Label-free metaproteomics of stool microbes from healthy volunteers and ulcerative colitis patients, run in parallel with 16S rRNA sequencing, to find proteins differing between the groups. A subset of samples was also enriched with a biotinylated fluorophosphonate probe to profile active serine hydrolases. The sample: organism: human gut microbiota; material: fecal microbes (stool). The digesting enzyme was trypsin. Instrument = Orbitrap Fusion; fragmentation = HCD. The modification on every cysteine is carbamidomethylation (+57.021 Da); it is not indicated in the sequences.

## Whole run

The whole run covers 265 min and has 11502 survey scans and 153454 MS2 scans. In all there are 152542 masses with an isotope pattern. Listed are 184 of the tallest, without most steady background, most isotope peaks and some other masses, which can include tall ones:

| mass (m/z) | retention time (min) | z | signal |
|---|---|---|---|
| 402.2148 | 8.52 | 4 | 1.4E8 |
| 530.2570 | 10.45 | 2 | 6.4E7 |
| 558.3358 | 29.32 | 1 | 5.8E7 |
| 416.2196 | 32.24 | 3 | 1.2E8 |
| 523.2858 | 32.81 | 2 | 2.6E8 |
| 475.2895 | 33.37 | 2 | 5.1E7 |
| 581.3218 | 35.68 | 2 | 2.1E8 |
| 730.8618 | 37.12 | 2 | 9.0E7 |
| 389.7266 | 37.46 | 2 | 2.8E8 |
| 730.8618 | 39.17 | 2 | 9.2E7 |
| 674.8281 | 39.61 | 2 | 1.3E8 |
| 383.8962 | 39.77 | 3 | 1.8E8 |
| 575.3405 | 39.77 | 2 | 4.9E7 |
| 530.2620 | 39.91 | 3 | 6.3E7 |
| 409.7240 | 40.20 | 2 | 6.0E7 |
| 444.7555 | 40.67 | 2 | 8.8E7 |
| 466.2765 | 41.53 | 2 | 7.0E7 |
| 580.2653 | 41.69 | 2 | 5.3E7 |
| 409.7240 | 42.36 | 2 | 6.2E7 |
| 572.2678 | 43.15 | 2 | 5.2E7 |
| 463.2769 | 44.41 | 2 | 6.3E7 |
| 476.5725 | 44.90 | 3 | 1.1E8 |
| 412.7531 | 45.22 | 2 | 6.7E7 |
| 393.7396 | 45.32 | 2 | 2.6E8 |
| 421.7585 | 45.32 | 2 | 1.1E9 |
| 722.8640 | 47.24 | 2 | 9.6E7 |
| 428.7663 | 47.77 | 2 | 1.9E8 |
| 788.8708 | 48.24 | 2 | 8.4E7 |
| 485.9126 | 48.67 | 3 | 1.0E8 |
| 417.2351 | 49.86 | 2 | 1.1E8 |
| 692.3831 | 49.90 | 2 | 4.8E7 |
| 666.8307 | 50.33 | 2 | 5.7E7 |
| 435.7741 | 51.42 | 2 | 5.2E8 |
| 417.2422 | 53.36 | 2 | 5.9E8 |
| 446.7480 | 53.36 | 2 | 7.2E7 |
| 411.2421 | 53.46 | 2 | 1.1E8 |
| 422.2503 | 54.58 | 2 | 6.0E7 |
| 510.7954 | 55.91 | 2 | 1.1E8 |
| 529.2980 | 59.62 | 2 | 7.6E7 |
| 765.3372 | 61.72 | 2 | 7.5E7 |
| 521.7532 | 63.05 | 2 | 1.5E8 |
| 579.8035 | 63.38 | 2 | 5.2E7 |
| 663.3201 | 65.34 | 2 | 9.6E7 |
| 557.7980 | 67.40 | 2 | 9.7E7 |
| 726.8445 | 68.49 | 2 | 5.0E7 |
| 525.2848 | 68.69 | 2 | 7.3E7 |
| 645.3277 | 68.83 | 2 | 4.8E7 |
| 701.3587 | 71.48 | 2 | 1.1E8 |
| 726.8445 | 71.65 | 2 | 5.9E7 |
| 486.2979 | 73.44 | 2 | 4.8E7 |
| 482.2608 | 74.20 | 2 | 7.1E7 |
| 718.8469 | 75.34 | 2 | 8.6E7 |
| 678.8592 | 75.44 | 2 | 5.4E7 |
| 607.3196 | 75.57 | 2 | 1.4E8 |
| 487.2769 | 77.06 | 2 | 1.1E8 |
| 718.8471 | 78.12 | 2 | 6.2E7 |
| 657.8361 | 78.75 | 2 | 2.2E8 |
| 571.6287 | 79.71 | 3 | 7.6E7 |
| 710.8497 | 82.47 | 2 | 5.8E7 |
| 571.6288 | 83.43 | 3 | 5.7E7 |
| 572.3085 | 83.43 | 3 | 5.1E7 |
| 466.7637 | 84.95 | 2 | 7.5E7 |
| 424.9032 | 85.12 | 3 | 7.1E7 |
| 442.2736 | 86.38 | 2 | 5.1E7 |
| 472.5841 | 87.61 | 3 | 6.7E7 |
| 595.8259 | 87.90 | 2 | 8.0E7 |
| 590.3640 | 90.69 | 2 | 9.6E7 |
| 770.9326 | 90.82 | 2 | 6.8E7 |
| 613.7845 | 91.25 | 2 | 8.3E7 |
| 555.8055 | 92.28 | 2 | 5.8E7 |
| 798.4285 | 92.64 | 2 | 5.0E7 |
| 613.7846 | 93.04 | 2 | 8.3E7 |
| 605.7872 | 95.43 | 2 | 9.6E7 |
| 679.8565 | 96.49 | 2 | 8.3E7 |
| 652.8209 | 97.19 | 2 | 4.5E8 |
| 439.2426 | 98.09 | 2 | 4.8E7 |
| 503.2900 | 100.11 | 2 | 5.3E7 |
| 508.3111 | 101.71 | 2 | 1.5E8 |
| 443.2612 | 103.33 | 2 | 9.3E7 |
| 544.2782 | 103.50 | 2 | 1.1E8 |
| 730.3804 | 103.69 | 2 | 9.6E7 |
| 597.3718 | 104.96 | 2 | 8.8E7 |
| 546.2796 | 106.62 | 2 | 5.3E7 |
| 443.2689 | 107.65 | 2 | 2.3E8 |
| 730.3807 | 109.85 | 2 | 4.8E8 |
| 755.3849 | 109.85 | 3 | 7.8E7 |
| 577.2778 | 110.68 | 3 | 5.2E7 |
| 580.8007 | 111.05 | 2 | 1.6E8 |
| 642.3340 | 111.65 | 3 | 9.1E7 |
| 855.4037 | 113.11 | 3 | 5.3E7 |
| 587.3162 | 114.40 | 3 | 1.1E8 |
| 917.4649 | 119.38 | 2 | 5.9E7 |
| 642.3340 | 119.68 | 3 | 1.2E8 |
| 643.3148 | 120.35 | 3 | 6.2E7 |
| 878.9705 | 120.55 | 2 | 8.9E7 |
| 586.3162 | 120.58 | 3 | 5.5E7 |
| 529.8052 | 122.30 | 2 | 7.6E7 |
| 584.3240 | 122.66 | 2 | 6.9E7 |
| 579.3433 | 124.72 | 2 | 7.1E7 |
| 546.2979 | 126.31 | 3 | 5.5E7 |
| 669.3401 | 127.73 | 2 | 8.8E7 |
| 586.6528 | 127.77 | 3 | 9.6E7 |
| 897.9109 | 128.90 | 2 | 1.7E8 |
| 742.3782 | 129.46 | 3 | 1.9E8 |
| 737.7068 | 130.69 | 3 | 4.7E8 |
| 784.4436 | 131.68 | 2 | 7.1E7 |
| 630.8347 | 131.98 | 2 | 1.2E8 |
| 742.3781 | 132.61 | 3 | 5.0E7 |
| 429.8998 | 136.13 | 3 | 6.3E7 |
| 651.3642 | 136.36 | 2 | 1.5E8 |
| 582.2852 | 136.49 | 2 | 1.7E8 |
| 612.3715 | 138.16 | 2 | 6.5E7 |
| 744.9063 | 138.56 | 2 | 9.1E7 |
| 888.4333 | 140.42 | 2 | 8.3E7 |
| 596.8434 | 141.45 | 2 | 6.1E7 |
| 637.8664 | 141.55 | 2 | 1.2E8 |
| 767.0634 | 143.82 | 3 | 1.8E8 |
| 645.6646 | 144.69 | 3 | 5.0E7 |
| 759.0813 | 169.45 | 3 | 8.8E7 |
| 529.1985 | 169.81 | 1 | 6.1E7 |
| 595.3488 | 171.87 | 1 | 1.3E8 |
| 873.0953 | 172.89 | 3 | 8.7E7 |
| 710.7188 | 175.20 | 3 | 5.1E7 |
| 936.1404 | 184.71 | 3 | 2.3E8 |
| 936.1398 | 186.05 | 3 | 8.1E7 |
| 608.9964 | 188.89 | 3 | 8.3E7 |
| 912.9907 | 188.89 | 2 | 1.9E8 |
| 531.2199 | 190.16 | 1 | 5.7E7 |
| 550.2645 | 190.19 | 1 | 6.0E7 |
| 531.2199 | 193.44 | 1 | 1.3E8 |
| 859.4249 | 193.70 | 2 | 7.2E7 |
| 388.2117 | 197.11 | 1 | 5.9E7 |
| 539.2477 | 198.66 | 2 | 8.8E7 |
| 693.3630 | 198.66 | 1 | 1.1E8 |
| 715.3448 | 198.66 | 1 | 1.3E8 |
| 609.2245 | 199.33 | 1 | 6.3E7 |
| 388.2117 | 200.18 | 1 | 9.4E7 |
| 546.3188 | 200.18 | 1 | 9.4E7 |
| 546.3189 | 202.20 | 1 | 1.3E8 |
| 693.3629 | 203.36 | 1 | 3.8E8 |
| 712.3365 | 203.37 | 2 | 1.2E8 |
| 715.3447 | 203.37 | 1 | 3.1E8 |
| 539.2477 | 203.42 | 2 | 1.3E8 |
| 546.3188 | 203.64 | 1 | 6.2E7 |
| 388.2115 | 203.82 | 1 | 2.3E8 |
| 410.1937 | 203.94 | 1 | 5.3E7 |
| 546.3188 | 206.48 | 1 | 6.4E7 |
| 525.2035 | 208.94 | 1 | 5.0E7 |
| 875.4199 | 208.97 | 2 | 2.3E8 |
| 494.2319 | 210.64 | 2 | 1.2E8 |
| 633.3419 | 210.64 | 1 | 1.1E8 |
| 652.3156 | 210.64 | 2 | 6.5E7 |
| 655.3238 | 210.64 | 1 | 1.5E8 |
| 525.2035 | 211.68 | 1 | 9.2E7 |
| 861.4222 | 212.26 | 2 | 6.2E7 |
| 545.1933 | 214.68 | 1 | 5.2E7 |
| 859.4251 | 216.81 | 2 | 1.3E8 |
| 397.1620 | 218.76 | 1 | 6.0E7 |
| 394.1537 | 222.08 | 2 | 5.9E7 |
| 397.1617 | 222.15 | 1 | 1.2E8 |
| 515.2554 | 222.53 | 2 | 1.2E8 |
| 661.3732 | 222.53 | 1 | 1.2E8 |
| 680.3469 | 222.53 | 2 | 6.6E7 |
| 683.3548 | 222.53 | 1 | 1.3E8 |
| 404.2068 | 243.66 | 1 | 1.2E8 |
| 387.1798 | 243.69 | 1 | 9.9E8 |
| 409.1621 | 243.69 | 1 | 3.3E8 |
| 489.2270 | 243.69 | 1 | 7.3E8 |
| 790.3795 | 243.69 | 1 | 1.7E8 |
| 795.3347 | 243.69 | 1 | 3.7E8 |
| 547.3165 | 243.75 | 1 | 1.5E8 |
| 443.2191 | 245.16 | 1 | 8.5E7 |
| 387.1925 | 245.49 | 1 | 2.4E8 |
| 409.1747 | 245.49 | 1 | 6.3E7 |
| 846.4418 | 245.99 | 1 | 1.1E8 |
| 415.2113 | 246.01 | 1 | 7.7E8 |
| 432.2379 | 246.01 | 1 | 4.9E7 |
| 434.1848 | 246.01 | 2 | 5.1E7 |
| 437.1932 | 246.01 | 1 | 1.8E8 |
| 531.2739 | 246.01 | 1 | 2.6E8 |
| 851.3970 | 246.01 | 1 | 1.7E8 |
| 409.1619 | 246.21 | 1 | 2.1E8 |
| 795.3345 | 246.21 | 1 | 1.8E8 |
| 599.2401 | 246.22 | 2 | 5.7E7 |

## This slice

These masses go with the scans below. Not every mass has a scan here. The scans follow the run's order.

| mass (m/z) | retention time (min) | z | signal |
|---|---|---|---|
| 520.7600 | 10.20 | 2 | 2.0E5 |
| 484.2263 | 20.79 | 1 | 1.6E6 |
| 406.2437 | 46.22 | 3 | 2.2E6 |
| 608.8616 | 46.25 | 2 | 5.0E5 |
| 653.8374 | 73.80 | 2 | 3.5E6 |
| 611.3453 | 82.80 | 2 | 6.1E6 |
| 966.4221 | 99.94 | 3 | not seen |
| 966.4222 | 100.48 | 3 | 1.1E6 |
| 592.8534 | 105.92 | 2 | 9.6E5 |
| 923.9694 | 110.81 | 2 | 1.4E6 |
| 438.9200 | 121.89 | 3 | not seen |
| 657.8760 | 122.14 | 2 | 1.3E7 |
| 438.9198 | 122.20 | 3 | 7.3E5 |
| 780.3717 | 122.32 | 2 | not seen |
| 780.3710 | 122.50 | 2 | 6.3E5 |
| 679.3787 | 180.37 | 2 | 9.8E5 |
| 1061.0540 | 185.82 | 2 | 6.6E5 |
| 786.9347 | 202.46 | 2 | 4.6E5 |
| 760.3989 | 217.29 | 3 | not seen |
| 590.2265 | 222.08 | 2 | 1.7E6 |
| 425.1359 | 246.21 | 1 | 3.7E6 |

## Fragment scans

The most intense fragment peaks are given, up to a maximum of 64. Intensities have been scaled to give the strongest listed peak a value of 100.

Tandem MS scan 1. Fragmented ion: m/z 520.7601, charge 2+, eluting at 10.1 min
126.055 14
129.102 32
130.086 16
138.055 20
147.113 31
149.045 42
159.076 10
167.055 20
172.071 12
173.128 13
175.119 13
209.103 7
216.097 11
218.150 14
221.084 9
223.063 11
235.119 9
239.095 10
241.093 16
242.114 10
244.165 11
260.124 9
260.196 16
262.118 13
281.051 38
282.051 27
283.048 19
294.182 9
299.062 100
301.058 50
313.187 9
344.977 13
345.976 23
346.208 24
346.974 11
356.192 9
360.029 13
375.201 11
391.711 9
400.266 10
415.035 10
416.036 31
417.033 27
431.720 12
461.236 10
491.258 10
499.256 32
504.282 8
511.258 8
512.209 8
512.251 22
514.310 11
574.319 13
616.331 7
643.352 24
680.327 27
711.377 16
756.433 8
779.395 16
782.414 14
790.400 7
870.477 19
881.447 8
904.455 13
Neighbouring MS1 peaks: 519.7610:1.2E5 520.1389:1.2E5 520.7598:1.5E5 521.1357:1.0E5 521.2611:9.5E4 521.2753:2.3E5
Plausible peptides:
- (carb)-SQAHIDAGAK: 90%
Peak assignments:
y1	147.11
y2	218.15
y4	346.21
y5	461.24
y6	574.32
y7	711.38
y7^2	356.19
y8	782.41
y8^2	391.71
y1-H2O	129.10
y1-NH3	130.09
b2-H2O	241.09
precursor-NH3^2	512.25

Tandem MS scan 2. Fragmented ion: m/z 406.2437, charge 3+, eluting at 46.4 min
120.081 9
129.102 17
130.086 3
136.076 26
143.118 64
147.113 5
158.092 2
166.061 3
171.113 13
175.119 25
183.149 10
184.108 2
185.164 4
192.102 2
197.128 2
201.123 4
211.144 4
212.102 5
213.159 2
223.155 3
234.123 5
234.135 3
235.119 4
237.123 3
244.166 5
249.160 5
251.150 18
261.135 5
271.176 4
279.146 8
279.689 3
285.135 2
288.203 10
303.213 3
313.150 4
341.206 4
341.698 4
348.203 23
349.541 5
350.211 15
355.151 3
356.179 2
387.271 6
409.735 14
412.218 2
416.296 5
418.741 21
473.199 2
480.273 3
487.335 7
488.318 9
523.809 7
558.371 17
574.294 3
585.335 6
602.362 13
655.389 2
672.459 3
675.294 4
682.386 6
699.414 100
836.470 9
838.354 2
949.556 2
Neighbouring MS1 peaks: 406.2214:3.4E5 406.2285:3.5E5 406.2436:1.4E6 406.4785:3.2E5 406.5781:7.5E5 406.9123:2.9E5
Plausible peptides:
- AVPLHPNTVLR: 99%
Peak assignments:
y1	175.12
y2	288.20
y3	387.27
y4	488.32
y5	602.36
y6	699.41
y6^2	350.21
y7	836.47
y7^2	418.74
y8	949.56
y9^2	523.81
y9^3	349.54
b2	171.11
y1-NH3	158.09
y2-NH3	271.18
y5-NH3	585.34
y6-NH3	682.39
y6-H2O^2	341.21
y6-NH3^2	341.70
y7-H2O^2	409.74
a2	143.12
internal PL-CO	183.15
internal PN-CO	184.11
internal VL-CO	185.16
internal VP	197.13
internal TV	201.12
internal PL	211.14
internal PN	212.10
internal VL	213.16
internal LH-CO	223.16
internal HP	235.12
internal LH	251.15
internal PNT	313.15
internal PLH	348.20
internal PNTV	412.22

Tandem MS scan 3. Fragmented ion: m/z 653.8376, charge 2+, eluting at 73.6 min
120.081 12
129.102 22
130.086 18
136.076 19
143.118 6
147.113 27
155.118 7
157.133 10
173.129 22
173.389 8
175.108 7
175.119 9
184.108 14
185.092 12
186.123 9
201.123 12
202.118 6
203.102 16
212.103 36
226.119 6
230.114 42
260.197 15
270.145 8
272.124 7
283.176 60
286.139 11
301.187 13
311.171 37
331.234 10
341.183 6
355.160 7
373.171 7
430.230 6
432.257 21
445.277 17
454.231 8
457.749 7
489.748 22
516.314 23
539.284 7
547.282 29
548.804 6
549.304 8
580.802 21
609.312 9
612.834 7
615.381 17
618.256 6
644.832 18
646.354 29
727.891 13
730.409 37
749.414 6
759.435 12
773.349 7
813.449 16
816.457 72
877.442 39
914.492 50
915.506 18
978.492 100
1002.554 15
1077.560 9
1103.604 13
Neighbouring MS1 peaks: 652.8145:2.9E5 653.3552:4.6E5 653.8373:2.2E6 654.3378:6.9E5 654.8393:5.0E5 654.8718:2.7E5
Plausible peptides:
- AGTVTM(ox)DVANAIK: 99%
Peak assignments:
y1	147.11
y2	260.20
y3	331.23
y4	445.28
y5	516.31
y6	615.38
y7	730.41
y8	877.44
y9	978.49
y9^2	489.75
y10	1077.56
y10^2	539.28
b3	230.11
b5	430.23
y1-H2O	129.10
y1-NH3	130.09
y8-CH4SO	813.45
y9-CH4SO	914.49
y9-CH4SO^2	457.75
y11-H2O^2	580.80
y12-H2O^2	609.31
b3-H2O	212.10
b4-H2O	311.17
b8-H2O	773.35
a3	202.12
precursor-H2O^2	644.83
internal TV-CO	173.13
internal TV	201.12
internal DVA	286.14

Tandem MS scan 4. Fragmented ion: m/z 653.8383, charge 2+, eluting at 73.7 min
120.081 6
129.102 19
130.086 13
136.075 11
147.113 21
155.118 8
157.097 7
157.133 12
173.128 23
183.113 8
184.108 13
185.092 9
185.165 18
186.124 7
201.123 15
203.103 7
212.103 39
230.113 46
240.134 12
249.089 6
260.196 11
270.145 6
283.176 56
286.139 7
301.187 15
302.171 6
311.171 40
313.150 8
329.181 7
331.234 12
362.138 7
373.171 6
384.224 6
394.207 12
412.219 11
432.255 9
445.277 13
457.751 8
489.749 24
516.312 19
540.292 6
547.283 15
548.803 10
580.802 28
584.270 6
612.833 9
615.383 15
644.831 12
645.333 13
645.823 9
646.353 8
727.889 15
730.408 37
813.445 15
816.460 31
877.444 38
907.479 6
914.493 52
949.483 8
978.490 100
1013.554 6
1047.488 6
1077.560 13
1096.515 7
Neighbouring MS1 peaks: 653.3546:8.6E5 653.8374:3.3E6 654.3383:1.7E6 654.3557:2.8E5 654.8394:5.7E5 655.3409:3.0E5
Same precursor as scan 3 and at about the same time. Recurring here: scan 3's y4, y5, y6, y7, y8, y9, y9^2 and y10.
Plausible peptides:
- AGTVTM(ox)DVANAIK: 99%
Peak assignments:
y1	147.11
y2	260.20
y3	331.23
y4	445.28
y5	516.31
y6	615.38
y7	730.41
y8	877.44
y9	978.49
y9^2	489.75
y10	1077.56
b3	230.11
b4	329.18
y1-H2O	129.10
y1-NH3	130.09
y8-CH4SO	813.45
y9-CH4SO	914.49
y9-CH4SO^2	457.75
y11-H2O^2	580.80
b3-H2O	212.10
b4-H2O	311.17
b5-H2O	412.22
a4	301.19
precursor-H2O^2	644.83
internal TV-CO	173.13
internal TV-H2O	183.11
internal TV	201.12
internal TM(ox)	249.09
internal DVA	286.14
internal TVT	302.17
internal M(ox)DV	362.14
precursor-H2O^2 M+1	645.33

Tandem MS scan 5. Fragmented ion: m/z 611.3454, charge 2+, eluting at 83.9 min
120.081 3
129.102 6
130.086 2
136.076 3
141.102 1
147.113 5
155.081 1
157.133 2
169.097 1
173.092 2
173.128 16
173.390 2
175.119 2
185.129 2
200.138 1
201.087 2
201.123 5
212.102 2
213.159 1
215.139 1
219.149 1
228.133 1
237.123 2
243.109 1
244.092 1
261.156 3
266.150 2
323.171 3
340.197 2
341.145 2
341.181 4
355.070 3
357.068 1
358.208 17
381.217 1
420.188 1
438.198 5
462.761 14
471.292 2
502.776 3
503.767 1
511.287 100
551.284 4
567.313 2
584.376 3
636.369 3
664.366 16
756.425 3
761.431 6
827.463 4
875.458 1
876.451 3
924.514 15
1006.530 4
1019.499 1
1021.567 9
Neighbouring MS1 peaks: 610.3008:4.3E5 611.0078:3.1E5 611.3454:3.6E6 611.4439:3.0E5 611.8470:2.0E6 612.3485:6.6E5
Plausible peptides:
- SLPPAGDILPNK: 99%
Peak assignments:
y1	147.11
y2	261.16
y3	358.21
y4	471.29
y5	584.38
y7	756.43
y8	827.46
y9	924.51
y9^2	462.76
y10	1021.57
y10^2	511.29
b2	201.12
y1-H2O	129.10
y1-NH3	130.09
y3-H2O	340.20
y3-NH3	341.18
y10-NH3^2	502.78
a2	173.13
internal PA-CO	141.10
internal PA	169.10
internal PN	212.10
internal AGD	244.09
internal PPA	266.15
internal PPAG	323.17
internal PAGD	341.15
internal PPAGD	438.20
internal PPAGDI	551.28
internal PAGDIL	567.31

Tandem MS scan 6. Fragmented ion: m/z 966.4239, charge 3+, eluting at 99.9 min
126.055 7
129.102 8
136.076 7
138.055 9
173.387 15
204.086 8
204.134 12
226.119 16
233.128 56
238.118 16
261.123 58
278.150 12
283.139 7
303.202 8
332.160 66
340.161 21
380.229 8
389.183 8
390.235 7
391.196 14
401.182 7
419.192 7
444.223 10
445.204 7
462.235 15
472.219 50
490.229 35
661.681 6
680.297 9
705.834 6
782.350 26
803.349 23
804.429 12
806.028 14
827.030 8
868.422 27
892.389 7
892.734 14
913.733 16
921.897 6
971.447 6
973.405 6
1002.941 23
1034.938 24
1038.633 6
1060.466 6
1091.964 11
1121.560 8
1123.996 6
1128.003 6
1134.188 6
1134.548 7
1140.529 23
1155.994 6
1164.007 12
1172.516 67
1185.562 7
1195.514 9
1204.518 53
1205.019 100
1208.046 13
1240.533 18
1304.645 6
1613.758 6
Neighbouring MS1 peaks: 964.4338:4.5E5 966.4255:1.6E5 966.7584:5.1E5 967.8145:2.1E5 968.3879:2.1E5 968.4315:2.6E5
Plausible peptides:
- GTPYAPGANPENGMDSHGM(diox)LPSM(ox)FSVGK: 25%
- GTPYAPGANPENGM(diox)DSHGMLPSM(ox)FSVGK: 10%
- anything else: 65%
These differ only in where the modification sits.
Peak assignments (first sequence):
y2	204.13
y3	303.20
y4	390.24
y8	868.42
y17^2	921.90
y19^2	1034.94
y20^2	1091.96
y22^2	1155.99
y23^2	1204.52
y26^3	913.73
b4	419.19
b5	490.23
y1-H2O	129.10
y8-CH4SO	804.43
y19-CH4SO^2	1002.94
y22-CH4SO^2	1124.00
y23-CH4SO^2	1172.52
y23-H2O^2	1195.51
b3-H2O	238.12
b4-H2O	401.18
b5-H2O	472.22
a4	391.20
a5	462.24
internal APG	226.12
internal ANP	283.14
internal PYA	332.16
internal PGAN	340.16
internal YAPG	389.18
imm. Y	136.08
y23^2 M+1	1205.02

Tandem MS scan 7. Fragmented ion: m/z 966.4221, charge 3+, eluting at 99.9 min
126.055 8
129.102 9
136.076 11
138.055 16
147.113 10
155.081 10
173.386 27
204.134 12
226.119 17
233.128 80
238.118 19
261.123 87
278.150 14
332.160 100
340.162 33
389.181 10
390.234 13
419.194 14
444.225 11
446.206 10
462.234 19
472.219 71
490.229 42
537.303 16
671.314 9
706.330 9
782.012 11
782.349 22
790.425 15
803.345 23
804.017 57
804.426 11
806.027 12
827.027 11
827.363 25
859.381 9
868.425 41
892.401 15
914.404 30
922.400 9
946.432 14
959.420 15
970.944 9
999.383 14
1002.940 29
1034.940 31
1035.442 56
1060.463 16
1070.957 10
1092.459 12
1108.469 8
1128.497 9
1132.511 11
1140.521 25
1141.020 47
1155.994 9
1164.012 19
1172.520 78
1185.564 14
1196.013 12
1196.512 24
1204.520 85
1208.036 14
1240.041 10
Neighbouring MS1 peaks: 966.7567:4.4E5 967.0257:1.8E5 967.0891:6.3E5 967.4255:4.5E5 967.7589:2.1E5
Plausible peptides:
- GTPYAPGANPENGMDSHGM(diox)LPSM(ox)FSVGK: 30%
- anything else: 70%
Peak assignments:
y1	147.11
y2	204.13
y4	390.23
y5	537.30
y8	868.43
y19^2	1034.94
y22^2	1155.99
y23^2	1204.52
y24^2	1240.04
b4	419.19
b5	490.23
y1-H2O	129.10
y8-CH4SO	804.43
y15-H2O^2	827.36
y19-CH4SO^2	1002.94
y23-CH4SO^2	1172.52
y23-NH3^2	1196.01
y24-CH4SO^2	1208.04
b3-H2O	238.12
b5-H2O	472.22
a5	462.23
internal APG	226.12
internal PYA	332.16
internal PGAN	340.16
internal YAPG	389.18
imm. Y	136.08
y19^2 M+1	1035.44
y23-NH3^2 M+1	1196.51

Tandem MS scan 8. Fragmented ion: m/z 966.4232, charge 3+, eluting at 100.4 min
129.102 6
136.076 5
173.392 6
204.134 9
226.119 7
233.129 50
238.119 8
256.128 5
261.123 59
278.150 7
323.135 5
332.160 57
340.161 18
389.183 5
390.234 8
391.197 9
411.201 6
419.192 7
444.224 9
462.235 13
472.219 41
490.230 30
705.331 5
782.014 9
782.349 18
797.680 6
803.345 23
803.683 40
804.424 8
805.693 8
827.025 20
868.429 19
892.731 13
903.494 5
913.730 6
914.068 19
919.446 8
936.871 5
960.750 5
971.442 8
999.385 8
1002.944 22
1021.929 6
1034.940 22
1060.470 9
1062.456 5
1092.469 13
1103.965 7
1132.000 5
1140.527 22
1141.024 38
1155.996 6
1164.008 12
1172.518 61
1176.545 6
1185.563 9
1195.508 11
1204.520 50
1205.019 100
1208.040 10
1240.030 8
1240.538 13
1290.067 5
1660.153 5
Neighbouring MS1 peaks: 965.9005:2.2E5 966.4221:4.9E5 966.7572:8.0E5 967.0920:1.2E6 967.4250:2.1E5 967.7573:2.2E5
Plausible peptides:
- GTPYAPGANPENGMDSHGM(diox)LPSM(ox)FSVGK: 25%
- GTPYAPGANPENGM(diox)DSHGMLPSM(ox)FSVGK: 10%
- anything else: 65%
These differ only in where the modification sits.
Peak assignments (first sequence):
y2	204.13
y4	390.23
y8	868.43
y19^2	1034.94
y22^2	1156.00
y23^2	1204.52
y24^2	1240.03
y26^3	913.73
b3	256.13
b4	419.19
b5	490.23
y1-H2O	129.10
y8-CH4SO	804.42
y19-CH4SO^2	1002.94
y23-CH4SO^2	1172.52
y23-H2O^2	1195.51
y24-CH4SO^2	1208.04
b3-H2O	238.12
b5-H2O	472.22
a4	391.20
a5	462.24
precursor-NH3^3	960.75
internal APG	226.12
internal PYA	332.16
internal PGAN	340.16
internal YAPG	389.18
imm. Y	136.08
y26^3 M+1	914.07
y23^2 M+1	1205.02
y24^2 M+1	1240.54

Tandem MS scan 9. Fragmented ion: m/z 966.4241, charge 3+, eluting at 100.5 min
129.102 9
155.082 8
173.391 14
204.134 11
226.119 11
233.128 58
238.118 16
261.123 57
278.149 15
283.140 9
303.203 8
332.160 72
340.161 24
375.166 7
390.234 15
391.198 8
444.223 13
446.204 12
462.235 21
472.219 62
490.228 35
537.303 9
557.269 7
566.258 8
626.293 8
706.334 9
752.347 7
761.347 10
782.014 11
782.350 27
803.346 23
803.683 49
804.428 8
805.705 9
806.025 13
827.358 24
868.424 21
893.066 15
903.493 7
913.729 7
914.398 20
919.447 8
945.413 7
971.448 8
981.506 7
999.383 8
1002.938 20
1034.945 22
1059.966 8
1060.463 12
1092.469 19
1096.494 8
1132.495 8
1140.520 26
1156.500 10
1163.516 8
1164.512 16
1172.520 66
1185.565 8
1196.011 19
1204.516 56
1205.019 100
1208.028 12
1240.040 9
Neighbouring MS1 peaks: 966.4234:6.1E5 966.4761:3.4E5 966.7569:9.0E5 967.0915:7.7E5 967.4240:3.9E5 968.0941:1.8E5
Plausible peptides:
- GTPYAPGANPENGMDSHGM(diox)LPSM(ox)FSVGK: 35%
- anything else: 65%
Peak assignments:
y2	204.13
y3	303.20
y4	390.23
y5	537.30
y8	868.42
y9	981.51
y19^2	1034.95
y23^2	1204.52
y24^2	1240.04
y26^3	913.73
b5	490.23
y1-H2O	129.10
y8-CH4SO	804.43
y15-H2O^2	827.36
y19-CH4SO^2	1002.94
y23-CH4SO^2	1172.52
y23-NH3^2	1196.01
b3-H2O	238.12
b5-H2O	472.22
b7-H2O	626.29
a5	462.24
internal APG	226.12
internal ANP	283.14
internal PYA	332.16
internal PGAN	340.16
internal FSVG	391.20
internal PYAPGA	557.27
internal PGANPE	566.26
y23^2 M+1	1205.02

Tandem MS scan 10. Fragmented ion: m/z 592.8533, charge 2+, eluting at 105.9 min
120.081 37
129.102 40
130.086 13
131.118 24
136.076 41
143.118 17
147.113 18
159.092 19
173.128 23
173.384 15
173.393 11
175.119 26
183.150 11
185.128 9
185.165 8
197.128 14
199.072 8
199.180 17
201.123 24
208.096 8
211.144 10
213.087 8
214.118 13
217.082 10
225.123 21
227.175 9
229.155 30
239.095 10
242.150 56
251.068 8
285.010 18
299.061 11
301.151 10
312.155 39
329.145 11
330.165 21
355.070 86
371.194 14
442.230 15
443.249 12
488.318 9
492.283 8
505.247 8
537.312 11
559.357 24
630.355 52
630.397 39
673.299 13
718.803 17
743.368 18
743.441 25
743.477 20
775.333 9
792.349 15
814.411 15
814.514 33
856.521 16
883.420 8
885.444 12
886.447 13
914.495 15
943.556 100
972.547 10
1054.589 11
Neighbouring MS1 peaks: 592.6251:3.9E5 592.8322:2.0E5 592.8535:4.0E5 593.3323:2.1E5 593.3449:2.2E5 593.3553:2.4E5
Plausible peptides:
- LQEAIAASILR: 99%
Peak assignments:
y1	175.12
y4	488.32
y5	559.36
y6	630.40
y7	743.48
y8	814.51
y9	943.56
b2	242.15
b3	371.19
b4	442.23
y10-NH3	1054.59
b2-NH3	225.12
internal QEA	329.15

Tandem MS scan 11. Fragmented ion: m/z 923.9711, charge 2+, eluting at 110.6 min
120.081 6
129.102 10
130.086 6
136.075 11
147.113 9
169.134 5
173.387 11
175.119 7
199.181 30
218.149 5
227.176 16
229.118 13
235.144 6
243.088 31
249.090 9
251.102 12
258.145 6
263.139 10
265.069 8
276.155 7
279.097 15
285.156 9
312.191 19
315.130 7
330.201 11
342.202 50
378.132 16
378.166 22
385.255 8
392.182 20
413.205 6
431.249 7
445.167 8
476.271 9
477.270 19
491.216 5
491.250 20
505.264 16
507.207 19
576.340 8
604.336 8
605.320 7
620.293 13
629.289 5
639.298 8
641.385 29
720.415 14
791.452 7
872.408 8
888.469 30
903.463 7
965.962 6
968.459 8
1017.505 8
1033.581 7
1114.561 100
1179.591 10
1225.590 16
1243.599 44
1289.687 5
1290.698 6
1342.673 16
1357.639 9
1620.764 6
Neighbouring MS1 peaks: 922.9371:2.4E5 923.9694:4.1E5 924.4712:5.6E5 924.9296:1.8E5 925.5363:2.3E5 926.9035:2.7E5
Plausible peptides:
- IIDYVEPEPSVETVEK: 99%
Peak assignments:
y1	147.11
y2	276.16
y4	476.27
y5	605.32
y8	888.47
y9	1017.51
y10	1114.56
y11	1243.60
y12	1342.67
y14	1620.76
b2	227.18
b3	342.20
b4	505.26
b5	604.34
y1-H2O	129.10
y1-NH3	130.09
y2-H2O	258.15
y11-H2O	1225.59
a2	199.18
a4	477.27
a5	576.34
internal ID	229.12
internal YV-CO	235.14
internal DY-CO	251.10
internal YV	263.14
internal DY	279.10
internal DYV	378.17
internal IDY	392.18
internal EPSV	413.21
internal IDYV	491.25
internal DYVE	507.21
internal PEPSVE	639.30
imm. Y	136.08

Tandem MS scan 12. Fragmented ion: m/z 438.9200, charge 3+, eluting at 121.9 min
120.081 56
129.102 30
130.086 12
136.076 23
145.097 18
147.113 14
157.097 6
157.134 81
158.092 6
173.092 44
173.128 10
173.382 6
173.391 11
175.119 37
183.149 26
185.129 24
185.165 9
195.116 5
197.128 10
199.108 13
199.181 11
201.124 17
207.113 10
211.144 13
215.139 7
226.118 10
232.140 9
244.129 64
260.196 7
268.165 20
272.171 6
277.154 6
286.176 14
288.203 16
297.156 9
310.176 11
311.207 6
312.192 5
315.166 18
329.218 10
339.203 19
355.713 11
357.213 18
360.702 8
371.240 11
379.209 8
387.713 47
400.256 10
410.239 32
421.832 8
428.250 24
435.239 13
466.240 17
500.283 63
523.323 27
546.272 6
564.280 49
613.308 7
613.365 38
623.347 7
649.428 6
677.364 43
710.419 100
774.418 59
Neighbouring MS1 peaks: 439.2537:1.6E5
Plausible peptides:
- ALTAAIPLEM(ox)IR: 99%
Peak assignments:
y1	175.12
y2	288.20
y3	435.24
y4	564.28
y5	677.36
y6	774.42
y6^2	387.71
b2	185.13
b3	286.18
b4	357.21
b5	428.25
y1-NH3	158.09
y3-CH4SO	371.24
y4-CH4SO	500.28
y4-H2O	546.27
y5-CH4SO	613.37
y6-CH4SO	710.42
y6-CH4SO^2	355.71
b3-H2O	268.17
b4-H2O	339.20
b5-H2O	410.24
b6-H2O	523.32
a2	157.13
a4	329.22
a5	400.26
internal TAA-H2O	226.12
internal TAA	244.13

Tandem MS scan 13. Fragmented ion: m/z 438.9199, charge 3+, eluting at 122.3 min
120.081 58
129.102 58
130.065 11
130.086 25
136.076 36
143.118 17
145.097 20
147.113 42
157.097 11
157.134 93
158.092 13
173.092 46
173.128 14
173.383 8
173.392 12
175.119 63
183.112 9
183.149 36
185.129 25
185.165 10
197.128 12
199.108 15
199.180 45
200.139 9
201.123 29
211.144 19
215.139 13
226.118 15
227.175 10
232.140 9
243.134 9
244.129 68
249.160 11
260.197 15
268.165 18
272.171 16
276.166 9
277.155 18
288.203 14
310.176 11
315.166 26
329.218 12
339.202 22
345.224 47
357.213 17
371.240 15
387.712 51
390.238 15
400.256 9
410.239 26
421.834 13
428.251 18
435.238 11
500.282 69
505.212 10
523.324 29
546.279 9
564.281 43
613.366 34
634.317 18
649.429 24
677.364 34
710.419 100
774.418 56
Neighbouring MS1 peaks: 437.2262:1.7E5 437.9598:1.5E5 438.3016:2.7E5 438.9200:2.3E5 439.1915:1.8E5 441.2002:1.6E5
The same precursor as scan 12 and at about the same time. Shared peaks include scan 12's b5, y1, y2, y3, y4, y5, y6 and y6^2.
Plausible peptides:
- ALTAAIPLEM(ox)IR: 99%
Peak assignments:
y1	175.12
y2	288.20
y3	435.24
y4	564.28
y5	677.36
y6	774.42
y6^2	387.71
b2	185.13
b4	357.21
b5	428.25
y1-NH3	158.09
y3-CH4SO	371.24
y4-CH4SO	500.28
y5-CH4SO	613.37
y6-CH4SO	710.42
b3-H2O	268.17
b4-H2O	339.20
b5-H2O	410.24
b6-H2O	523.32
a2	157.13
a4	329.22
a5	400.26
internal TAA-H2O	226.12
internal TAA	244.13

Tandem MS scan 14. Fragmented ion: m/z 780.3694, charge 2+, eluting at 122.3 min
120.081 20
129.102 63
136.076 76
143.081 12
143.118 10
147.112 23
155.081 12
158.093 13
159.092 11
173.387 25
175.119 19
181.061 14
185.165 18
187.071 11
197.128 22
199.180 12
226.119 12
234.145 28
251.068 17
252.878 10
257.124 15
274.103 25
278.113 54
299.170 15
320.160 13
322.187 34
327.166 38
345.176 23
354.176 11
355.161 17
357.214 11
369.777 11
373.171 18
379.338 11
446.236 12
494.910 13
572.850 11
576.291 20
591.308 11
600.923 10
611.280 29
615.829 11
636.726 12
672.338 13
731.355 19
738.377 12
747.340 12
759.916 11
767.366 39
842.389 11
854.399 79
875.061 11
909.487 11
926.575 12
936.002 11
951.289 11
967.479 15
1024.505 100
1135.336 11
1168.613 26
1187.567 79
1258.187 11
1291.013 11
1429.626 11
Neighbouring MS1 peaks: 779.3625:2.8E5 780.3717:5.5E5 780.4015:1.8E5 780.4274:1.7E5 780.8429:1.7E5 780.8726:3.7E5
Plausible peptides:
- ESGVYGLSGVSSDFR: 99%
Peak assignments:
y1	175.12
y2	322.19
y5	611.28
y7	767.37
y8	854.40
y9	967.48
y10	1024.51
y11	1187.57
y13^2	672.34
b3	274.10
b4	373.17
y1-NH3	158.09
b4-H2O	355.16
a4	345.18
internal GVY	320.16
internal LSGV	357.21
imm. F	120.08
imm. Y	136.08

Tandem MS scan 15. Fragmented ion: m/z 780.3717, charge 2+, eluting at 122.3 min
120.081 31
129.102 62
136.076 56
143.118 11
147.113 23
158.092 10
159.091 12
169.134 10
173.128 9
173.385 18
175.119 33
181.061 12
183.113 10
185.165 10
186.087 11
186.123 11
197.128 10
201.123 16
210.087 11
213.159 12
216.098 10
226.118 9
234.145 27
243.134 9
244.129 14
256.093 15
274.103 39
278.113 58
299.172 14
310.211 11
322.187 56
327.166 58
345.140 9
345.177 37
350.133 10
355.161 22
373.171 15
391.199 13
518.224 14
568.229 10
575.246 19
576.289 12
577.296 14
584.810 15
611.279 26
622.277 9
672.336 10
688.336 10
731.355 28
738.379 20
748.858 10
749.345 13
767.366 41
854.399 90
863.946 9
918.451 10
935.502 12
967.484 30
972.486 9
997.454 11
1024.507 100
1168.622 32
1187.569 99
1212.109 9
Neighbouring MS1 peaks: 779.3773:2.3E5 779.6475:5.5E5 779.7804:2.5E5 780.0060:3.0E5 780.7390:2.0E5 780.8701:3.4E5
Same precursor as scan 14 and at about the same time. The peaks in common include that scan's y2, y5, y7, y8, y9, y10, y11 and y13^2.
Plausible peptides:
- ESGVYGLSGVSSDFR: 99%
Peak assignments:
y1	175.12
y2	322.19
y5	611.28
y7	767.37
y8	854.40
y9	967.48
y10	1024.51
y11	1187.57
y13^2	672.34
b3	274.10
b4	373.17
y1-NH3	158.09
b3-H2O	256.09
b4-H2O	355.16
b5-H2O	518.22
b6-H2O	575.25
b7-H2O	688.34
a4	345.18
internal LS-CO	173.13
internal LS-H2O	183.11
internal LS	201.12
internal SGV-H2O	226.12
internal SGV	244.13
internal SDF	350.13
imm. F	120.08
imm. Y	136.08

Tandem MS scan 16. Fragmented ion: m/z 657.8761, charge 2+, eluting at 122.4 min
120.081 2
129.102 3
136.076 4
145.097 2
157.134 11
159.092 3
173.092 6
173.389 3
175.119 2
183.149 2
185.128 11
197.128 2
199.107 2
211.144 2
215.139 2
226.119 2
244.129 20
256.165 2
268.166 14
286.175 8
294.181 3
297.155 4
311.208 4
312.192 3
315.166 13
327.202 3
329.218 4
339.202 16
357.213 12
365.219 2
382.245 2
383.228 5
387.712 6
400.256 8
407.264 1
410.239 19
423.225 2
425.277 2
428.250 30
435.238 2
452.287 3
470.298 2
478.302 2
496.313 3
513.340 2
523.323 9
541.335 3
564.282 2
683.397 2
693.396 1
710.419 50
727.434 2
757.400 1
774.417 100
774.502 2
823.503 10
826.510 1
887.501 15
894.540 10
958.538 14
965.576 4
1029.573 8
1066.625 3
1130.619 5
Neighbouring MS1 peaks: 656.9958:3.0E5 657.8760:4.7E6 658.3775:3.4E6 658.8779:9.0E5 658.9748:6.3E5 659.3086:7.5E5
Same neutral mass as scan 13, in a different charge state and at about the same time. The peaks in common include scan 13's b2, b4, b5, y1, y3, y4, y6 and y6^2.
Plausible peptides:
- ALTAAIPLEM(ox)IR: 99%
Peak assignments:
y1	175.12
y3	435.24
y4	564.28
y6	774.42
y6^2	387.71
y7	887.50
y8	958.54
y9	1029.57
y10	1130.62
b2	185.13
b3	286.18
b4	357.21
b5	428.25
b6	541.34
y6-CH4SO	710.42
y7-CH4SO	823.50
y8-CH4SO	894.54
y9-CH4SO	965.58
y10-CH4SO	1066.63
b3-H2O	268.17
b4-H2O	339.20
b5-H2O	410.24
b6-H2O	523.32
a2	157.13
a4	329.22
a5	400.26
a6	513.34
internal TA-CO	145.10
internal TA	173.09
internal IP-CO	183.15
internal LT-H2O	197.13
internal IP	211.14
internal LT	215.14
internal TAA-H2O	226.12
internal TAA	244.13
internal AAI	256.17

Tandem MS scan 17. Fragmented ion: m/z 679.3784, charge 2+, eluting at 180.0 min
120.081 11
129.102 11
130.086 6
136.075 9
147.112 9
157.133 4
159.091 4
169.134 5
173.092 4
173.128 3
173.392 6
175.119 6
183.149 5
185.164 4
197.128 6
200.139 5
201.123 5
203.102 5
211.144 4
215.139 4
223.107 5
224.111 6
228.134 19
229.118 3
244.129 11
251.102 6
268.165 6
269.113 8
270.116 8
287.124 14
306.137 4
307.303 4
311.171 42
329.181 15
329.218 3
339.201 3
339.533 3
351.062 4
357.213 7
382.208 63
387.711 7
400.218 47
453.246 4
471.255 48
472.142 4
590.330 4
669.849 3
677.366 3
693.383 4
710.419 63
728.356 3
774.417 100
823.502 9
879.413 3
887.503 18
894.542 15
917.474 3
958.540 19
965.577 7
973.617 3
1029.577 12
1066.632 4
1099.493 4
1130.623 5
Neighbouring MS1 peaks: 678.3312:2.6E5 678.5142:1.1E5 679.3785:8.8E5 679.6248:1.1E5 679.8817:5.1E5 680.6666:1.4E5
Compared with scan 12, the neutral mass is about 43.00 Da heavier. Shared peaks include that scan's y1, y5, y6 and y6^2. Moved by the same mass: that scan's b2 to 228.13, b3 to 329.18, b4 to 400.22, b5 to 471.26.
Plausible peptides:
- (carb)-ALTAAIPLEM(ox)IR: 90%
Peak assignments:
y1	175.12
y5	677.37
y6	774.42
y6^2	387.71
y7	887.50
y8	958.54
y9	1029.58
y10	1130.62
b2	228.13
b3	329.18
b4	400.22
b5	471.26
y6-CH4SO	710.42
y7-CH4SO	823.50
y8-CH4SO	894.54
y9-CH4SO	965.58
b3-H2O	311.17
b4-H2O	382.21
b5-H2O	453.25
a2	200.14
internal TA	173.09
internal IP-CO	183.15
internal LT-H2O	197.13
internal IP	211.14
internal LT	215.14
internal TAA	244.13
internal LTAA	357.21

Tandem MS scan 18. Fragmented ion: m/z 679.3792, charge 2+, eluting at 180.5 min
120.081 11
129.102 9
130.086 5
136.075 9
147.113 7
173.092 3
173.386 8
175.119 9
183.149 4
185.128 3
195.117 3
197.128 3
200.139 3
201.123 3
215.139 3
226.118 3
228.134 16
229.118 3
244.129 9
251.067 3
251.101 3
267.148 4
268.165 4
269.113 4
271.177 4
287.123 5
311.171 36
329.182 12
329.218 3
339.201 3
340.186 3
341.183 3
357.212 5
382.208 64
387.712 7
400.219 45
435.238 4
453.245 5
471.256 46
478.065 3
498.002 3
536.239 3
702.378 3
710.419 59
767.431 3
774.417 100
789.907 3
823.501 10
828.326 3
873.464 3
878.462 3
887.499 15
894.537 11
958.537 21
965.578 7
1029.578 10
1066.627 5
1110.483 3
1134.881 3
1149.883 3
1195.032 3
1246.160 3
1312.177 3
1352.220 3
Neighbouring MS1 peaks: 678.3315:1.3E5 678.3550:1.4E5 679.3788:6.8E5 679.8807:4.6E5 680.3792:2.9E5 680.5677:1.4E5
The same precursor as scan 17. The peaks in common include scan 17's b4, b5, y1, y6, y6^2, y7, y8 and y9.
Plausible peptides:
- (carb)-ALTAAIPLEM(ox)IR: 90%
Peak assignments:
y1	175.12
y3	435.24
y6	774.42
y6^2	387.71
y7	887.50
y8	958.54
y9	1029.58
b2	228.13
b3	329.18
b4	400.22
b5	471.26
y2-NH3	271.18
y6-CH4SO	710.42
y7-CH4SO	823.50
y8-CH4SO	894.54
y9-CH4SO	965.58
y10-CH4SO	1066.63
b3-H2O	311.17
b4-H2O	382.21
b5-H2O	453.25
a2	200.14
internal TA	173.09
internal AI	185.13
internal LT-H2O	197.13
internal LT	215.14
internal TAA-H2O	226.12
internal TAA	244.13
internal PLE	340.19
internal LTAA	357.21

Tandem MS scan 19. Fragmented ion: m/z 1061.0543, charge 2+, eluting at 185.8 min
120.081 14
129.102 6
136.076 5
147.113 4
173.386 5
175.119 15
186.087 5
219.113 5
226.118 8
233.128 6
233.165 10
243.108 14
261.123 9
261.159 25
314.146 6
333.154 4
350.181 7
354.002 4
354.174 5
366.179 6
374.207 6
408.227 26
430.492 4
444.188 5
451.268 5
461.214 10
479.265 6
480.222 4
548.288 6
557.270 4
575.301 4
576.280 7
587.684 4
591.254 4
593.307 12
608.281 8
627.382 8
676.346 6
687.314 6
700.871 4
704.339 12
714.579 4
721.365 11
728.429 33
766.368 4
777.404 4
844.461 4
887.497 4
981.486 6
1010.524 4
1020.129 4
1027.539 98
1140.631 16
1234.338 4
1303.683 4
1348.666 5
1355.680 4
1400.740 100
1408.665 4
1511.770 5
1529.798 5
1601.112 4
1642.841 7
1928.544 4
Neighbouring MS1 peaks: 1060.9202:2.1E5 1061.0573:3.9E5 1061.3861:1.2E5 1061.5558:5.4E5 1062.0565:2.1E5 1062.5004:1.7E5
Plausible peptides:
- IFFANQPYLPSDTPELLR: 99%
Peak assignments:
y1	175.12
y5	627.38
y6	728.43
y9	1027.54
y10	1140.63
y11	1303.68
y12	1400.74
y12^2	700.87
y14	1642.84
b2	261.16
b3	408.23
b4	479.27
b5	593.31
b6	721.37
b8	981.49
y13-NH3	1511.77
b5-H2O	575.30
b5-NH3	576.28
b6-NH3	704.34
a2	233.17
a4	451.27
internal AN	186.09
internal FA	219.11
internal QP	226.12
internal PY-CO	233.13
internal NQ	243.11
internal PY	261.12
internal ANQ	314.15
internal FAN	333.15
internal FFA	366.18
internal PYL	374.21
internal FANQ	461.21
internal FFAN	480.22
imm. F	120.08
imm. Y	136.08

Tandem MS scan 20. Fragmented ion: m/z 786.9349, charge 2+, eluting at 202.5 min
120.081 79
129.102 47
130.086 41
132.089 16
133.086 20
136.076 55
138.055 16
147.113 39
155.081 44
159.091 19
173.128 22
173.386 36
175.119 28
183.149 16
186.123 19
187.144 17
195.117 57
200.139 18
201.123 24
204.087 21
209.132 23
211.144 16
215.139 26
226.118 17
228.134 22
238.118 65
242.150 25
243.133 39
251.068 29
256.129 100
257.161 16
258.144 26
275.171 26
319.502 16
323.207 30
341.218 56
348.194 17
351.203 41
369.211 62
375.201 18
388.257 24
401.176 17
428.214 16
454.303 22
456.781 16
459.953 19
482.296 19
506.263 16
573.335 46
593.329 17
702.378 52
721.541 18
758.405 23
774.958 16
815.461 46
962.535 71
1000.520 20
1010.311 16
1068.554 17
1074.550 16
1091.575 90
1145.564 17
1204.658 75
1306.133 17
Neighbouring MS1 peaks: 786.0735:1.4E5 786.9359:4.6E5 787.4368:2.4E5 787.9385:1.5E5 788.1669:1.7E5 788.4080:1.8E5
Plausible peptides:
- PGTILEFLEGQLQK: 99%
Peak assignments:
y1	147.11
y2	275.17
y3	388.26
y5	573.34
y6	702.38
y7	815.46
y8	962.54
y9	1091.58
y10	1204.66
b2	155.08
b3	256.13
b4	369.21
b5	482.30
b7	758.41
y1-H2O	129.10
y1-NH3	130.09
y2-H2O	257.16
y2-NH3	258.14
y9-NH3	1074.55
b3-H2O	238.12
b4-H2O	351.20
b6-H2O	593.33
a3	228.13
a4	341.22
a5	454.30
internal TI-CO	187.14
internal TI	215.14
internal QL	242.15
internal LE	243.13
internal LEGQ	428.21
imm. F	120.08

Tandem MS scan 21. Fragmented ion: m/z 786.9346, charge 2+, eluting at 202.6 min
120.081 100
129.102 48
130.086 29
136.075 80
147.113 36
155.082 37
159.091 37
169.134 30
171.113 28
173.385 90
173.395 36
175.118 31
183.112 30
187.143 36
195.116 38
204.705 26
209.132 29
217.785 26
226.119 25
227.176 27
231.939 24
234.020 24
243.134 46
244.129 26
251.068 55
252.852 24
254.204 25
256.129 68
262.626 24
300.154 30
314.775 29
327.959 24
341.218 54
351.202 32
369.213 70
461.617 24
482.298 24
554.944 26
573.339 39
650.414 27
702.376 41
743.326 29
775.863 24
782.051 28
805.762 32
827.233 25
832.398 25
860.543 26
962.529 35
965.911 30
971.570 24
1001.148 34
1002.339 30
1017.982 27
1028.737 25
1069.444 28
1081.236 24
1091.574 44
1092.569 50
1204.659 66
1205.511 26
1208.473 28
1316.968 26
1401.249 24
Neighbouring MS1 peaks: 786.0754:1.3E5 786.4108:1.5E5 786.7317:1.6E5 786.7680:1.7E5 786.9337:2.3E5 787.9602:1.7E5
The same precursor as scan 20 and at about the same time. Recurring here: scan 20's b4, b5, y1, y5, y6, y8, y9 and y10.
Plausible peptides:
- PGTILEFLEGQLQK: 99%
Peak assignments:
y1	147.11
y5	573.34
y6	702.38
y8	962.53
y9	1091.57
y10	1204.66
b2	155.08
b3	256.13
b4	369.21
b5	482.30
y1-H2O	129.10
y1-NH3	130.09
b4-H2O	351.20
a4	341.22
internal LEG	300.15
imm. F	120.08
y9 M+1	1092.57

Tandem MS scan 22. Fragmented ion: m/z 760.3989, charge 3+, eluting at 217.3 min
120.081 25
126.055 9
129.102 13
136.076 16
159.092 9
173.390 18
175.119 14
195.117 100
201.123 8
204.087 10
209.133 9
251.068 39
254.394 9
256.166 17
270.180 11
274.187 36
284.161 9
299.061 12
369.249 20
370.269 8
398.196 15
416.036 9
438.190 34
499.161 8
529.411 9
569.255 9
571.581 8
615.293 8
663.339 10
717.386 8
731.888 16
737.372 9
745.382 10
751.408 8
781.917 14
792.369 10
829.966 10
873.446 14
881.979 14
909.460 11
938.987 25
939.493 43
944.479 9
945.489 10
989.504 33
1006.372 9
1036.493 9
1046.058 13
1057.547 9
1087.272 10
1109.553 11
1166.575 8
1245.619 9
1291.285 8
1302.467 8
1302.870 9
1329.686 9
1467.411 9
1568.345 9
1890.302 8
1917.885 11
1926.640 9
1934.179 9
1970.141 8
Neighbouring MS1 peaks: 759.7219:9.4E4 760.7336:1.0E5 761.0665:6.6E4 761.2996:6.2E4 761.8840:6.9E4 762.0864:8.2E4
Plausible peptides:
- STLTDSLVAAAGIIAQEVAGDVR + a sodium ion in place of a proton (+21.982 Da) (site open): 40%
- anything else: 60%
Peak assignments:
y1	175.12
y2	274.19
y7	745.38
y8	873.45
y9	944.48
y10	1057.55
y19^2	938.99
y20^2	989.50
y21^2	1046.06
b12	1109.55
b3-H2O	284.16
y19^2 M+1	939.49
y9 M+1	945.49

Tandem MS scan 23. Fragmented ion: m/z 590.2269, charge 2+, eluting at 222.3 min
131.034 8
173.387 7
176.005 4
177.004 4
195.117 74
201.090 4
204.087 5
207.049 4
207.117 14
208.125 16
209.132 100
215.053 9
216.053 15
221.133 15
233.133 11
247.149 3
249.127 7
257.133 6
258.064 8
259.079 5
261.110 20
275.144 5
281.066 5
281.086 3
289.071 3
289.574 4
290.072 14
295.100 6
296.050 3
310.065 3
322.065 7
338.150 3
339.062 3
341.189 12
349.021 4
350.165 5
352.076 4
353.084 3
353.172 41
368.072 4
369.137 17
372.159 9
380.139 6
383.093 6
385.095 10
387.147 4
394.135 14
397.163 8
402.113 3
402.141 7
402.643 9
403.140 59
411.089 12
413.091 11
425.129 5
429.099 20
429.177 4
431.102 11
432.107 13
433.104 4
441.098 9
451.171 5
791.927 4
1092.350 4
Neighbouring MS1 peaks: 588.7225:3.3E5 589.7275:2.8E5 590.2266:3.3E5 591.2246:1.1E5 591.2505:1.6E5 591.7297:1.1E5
Plausible peptides: no confident match

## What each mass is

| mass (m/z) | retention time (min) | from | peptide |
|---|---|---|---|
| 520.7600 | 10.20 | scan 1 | (carb)-SQAHIDAGAK |
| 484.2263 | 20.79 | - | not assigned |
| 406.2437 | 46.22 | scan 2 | AVPLHPNTVLR |
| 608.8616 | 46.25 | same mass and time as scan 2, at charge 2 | AVPLHPNTVLR |
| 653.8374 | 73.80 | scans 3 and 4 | AGTVTM(ox)DVANAIK |
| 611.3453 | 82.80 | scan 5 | SLPPAGDILPNK |
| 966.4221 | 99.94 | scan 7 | GTPYAPGANPENGMDSHGM(diox)LPSM(ox)FSVGK (only a guess) |
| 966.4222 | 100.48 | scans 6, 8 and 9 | GTPYAPGANPENGMDSHGM(diox)LPSM(ox)FSVGK (only a guess) |
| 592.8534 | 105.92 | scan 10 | LQEAIAASILR |
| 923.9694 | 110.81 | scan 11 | IIDYVEPEPSVETVEK |
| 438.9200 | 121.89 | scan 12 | ALTAAIPLEM(ox)IR |
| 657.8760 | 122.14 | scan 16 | ALTAAIPLEM(ox)IR |
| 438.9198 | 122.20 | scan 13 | ALTAAIPLEM(ox)IR |
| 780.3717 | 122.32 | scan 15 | ESGVYGLSGVSSDFR |
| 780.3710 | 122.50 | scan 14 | ESGVYGLSGVSSDFR |
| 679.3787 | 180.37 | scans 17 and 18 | (carb)-ALTAAIPLEM(ox)IR |
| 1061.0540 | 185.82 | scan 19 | IFFANQPYLPSDTPELLR |
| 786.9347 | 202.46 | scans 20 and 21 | PGTILEFLEGQLQK |
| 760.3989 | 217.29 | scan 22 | STLTDSLVAAAGIIAQEVAGDVR, carrying a sodium ion in place of a proton (+21.982 Da) at an undetermined site (only a guess) |
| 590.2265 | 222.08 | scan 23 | not assigned |
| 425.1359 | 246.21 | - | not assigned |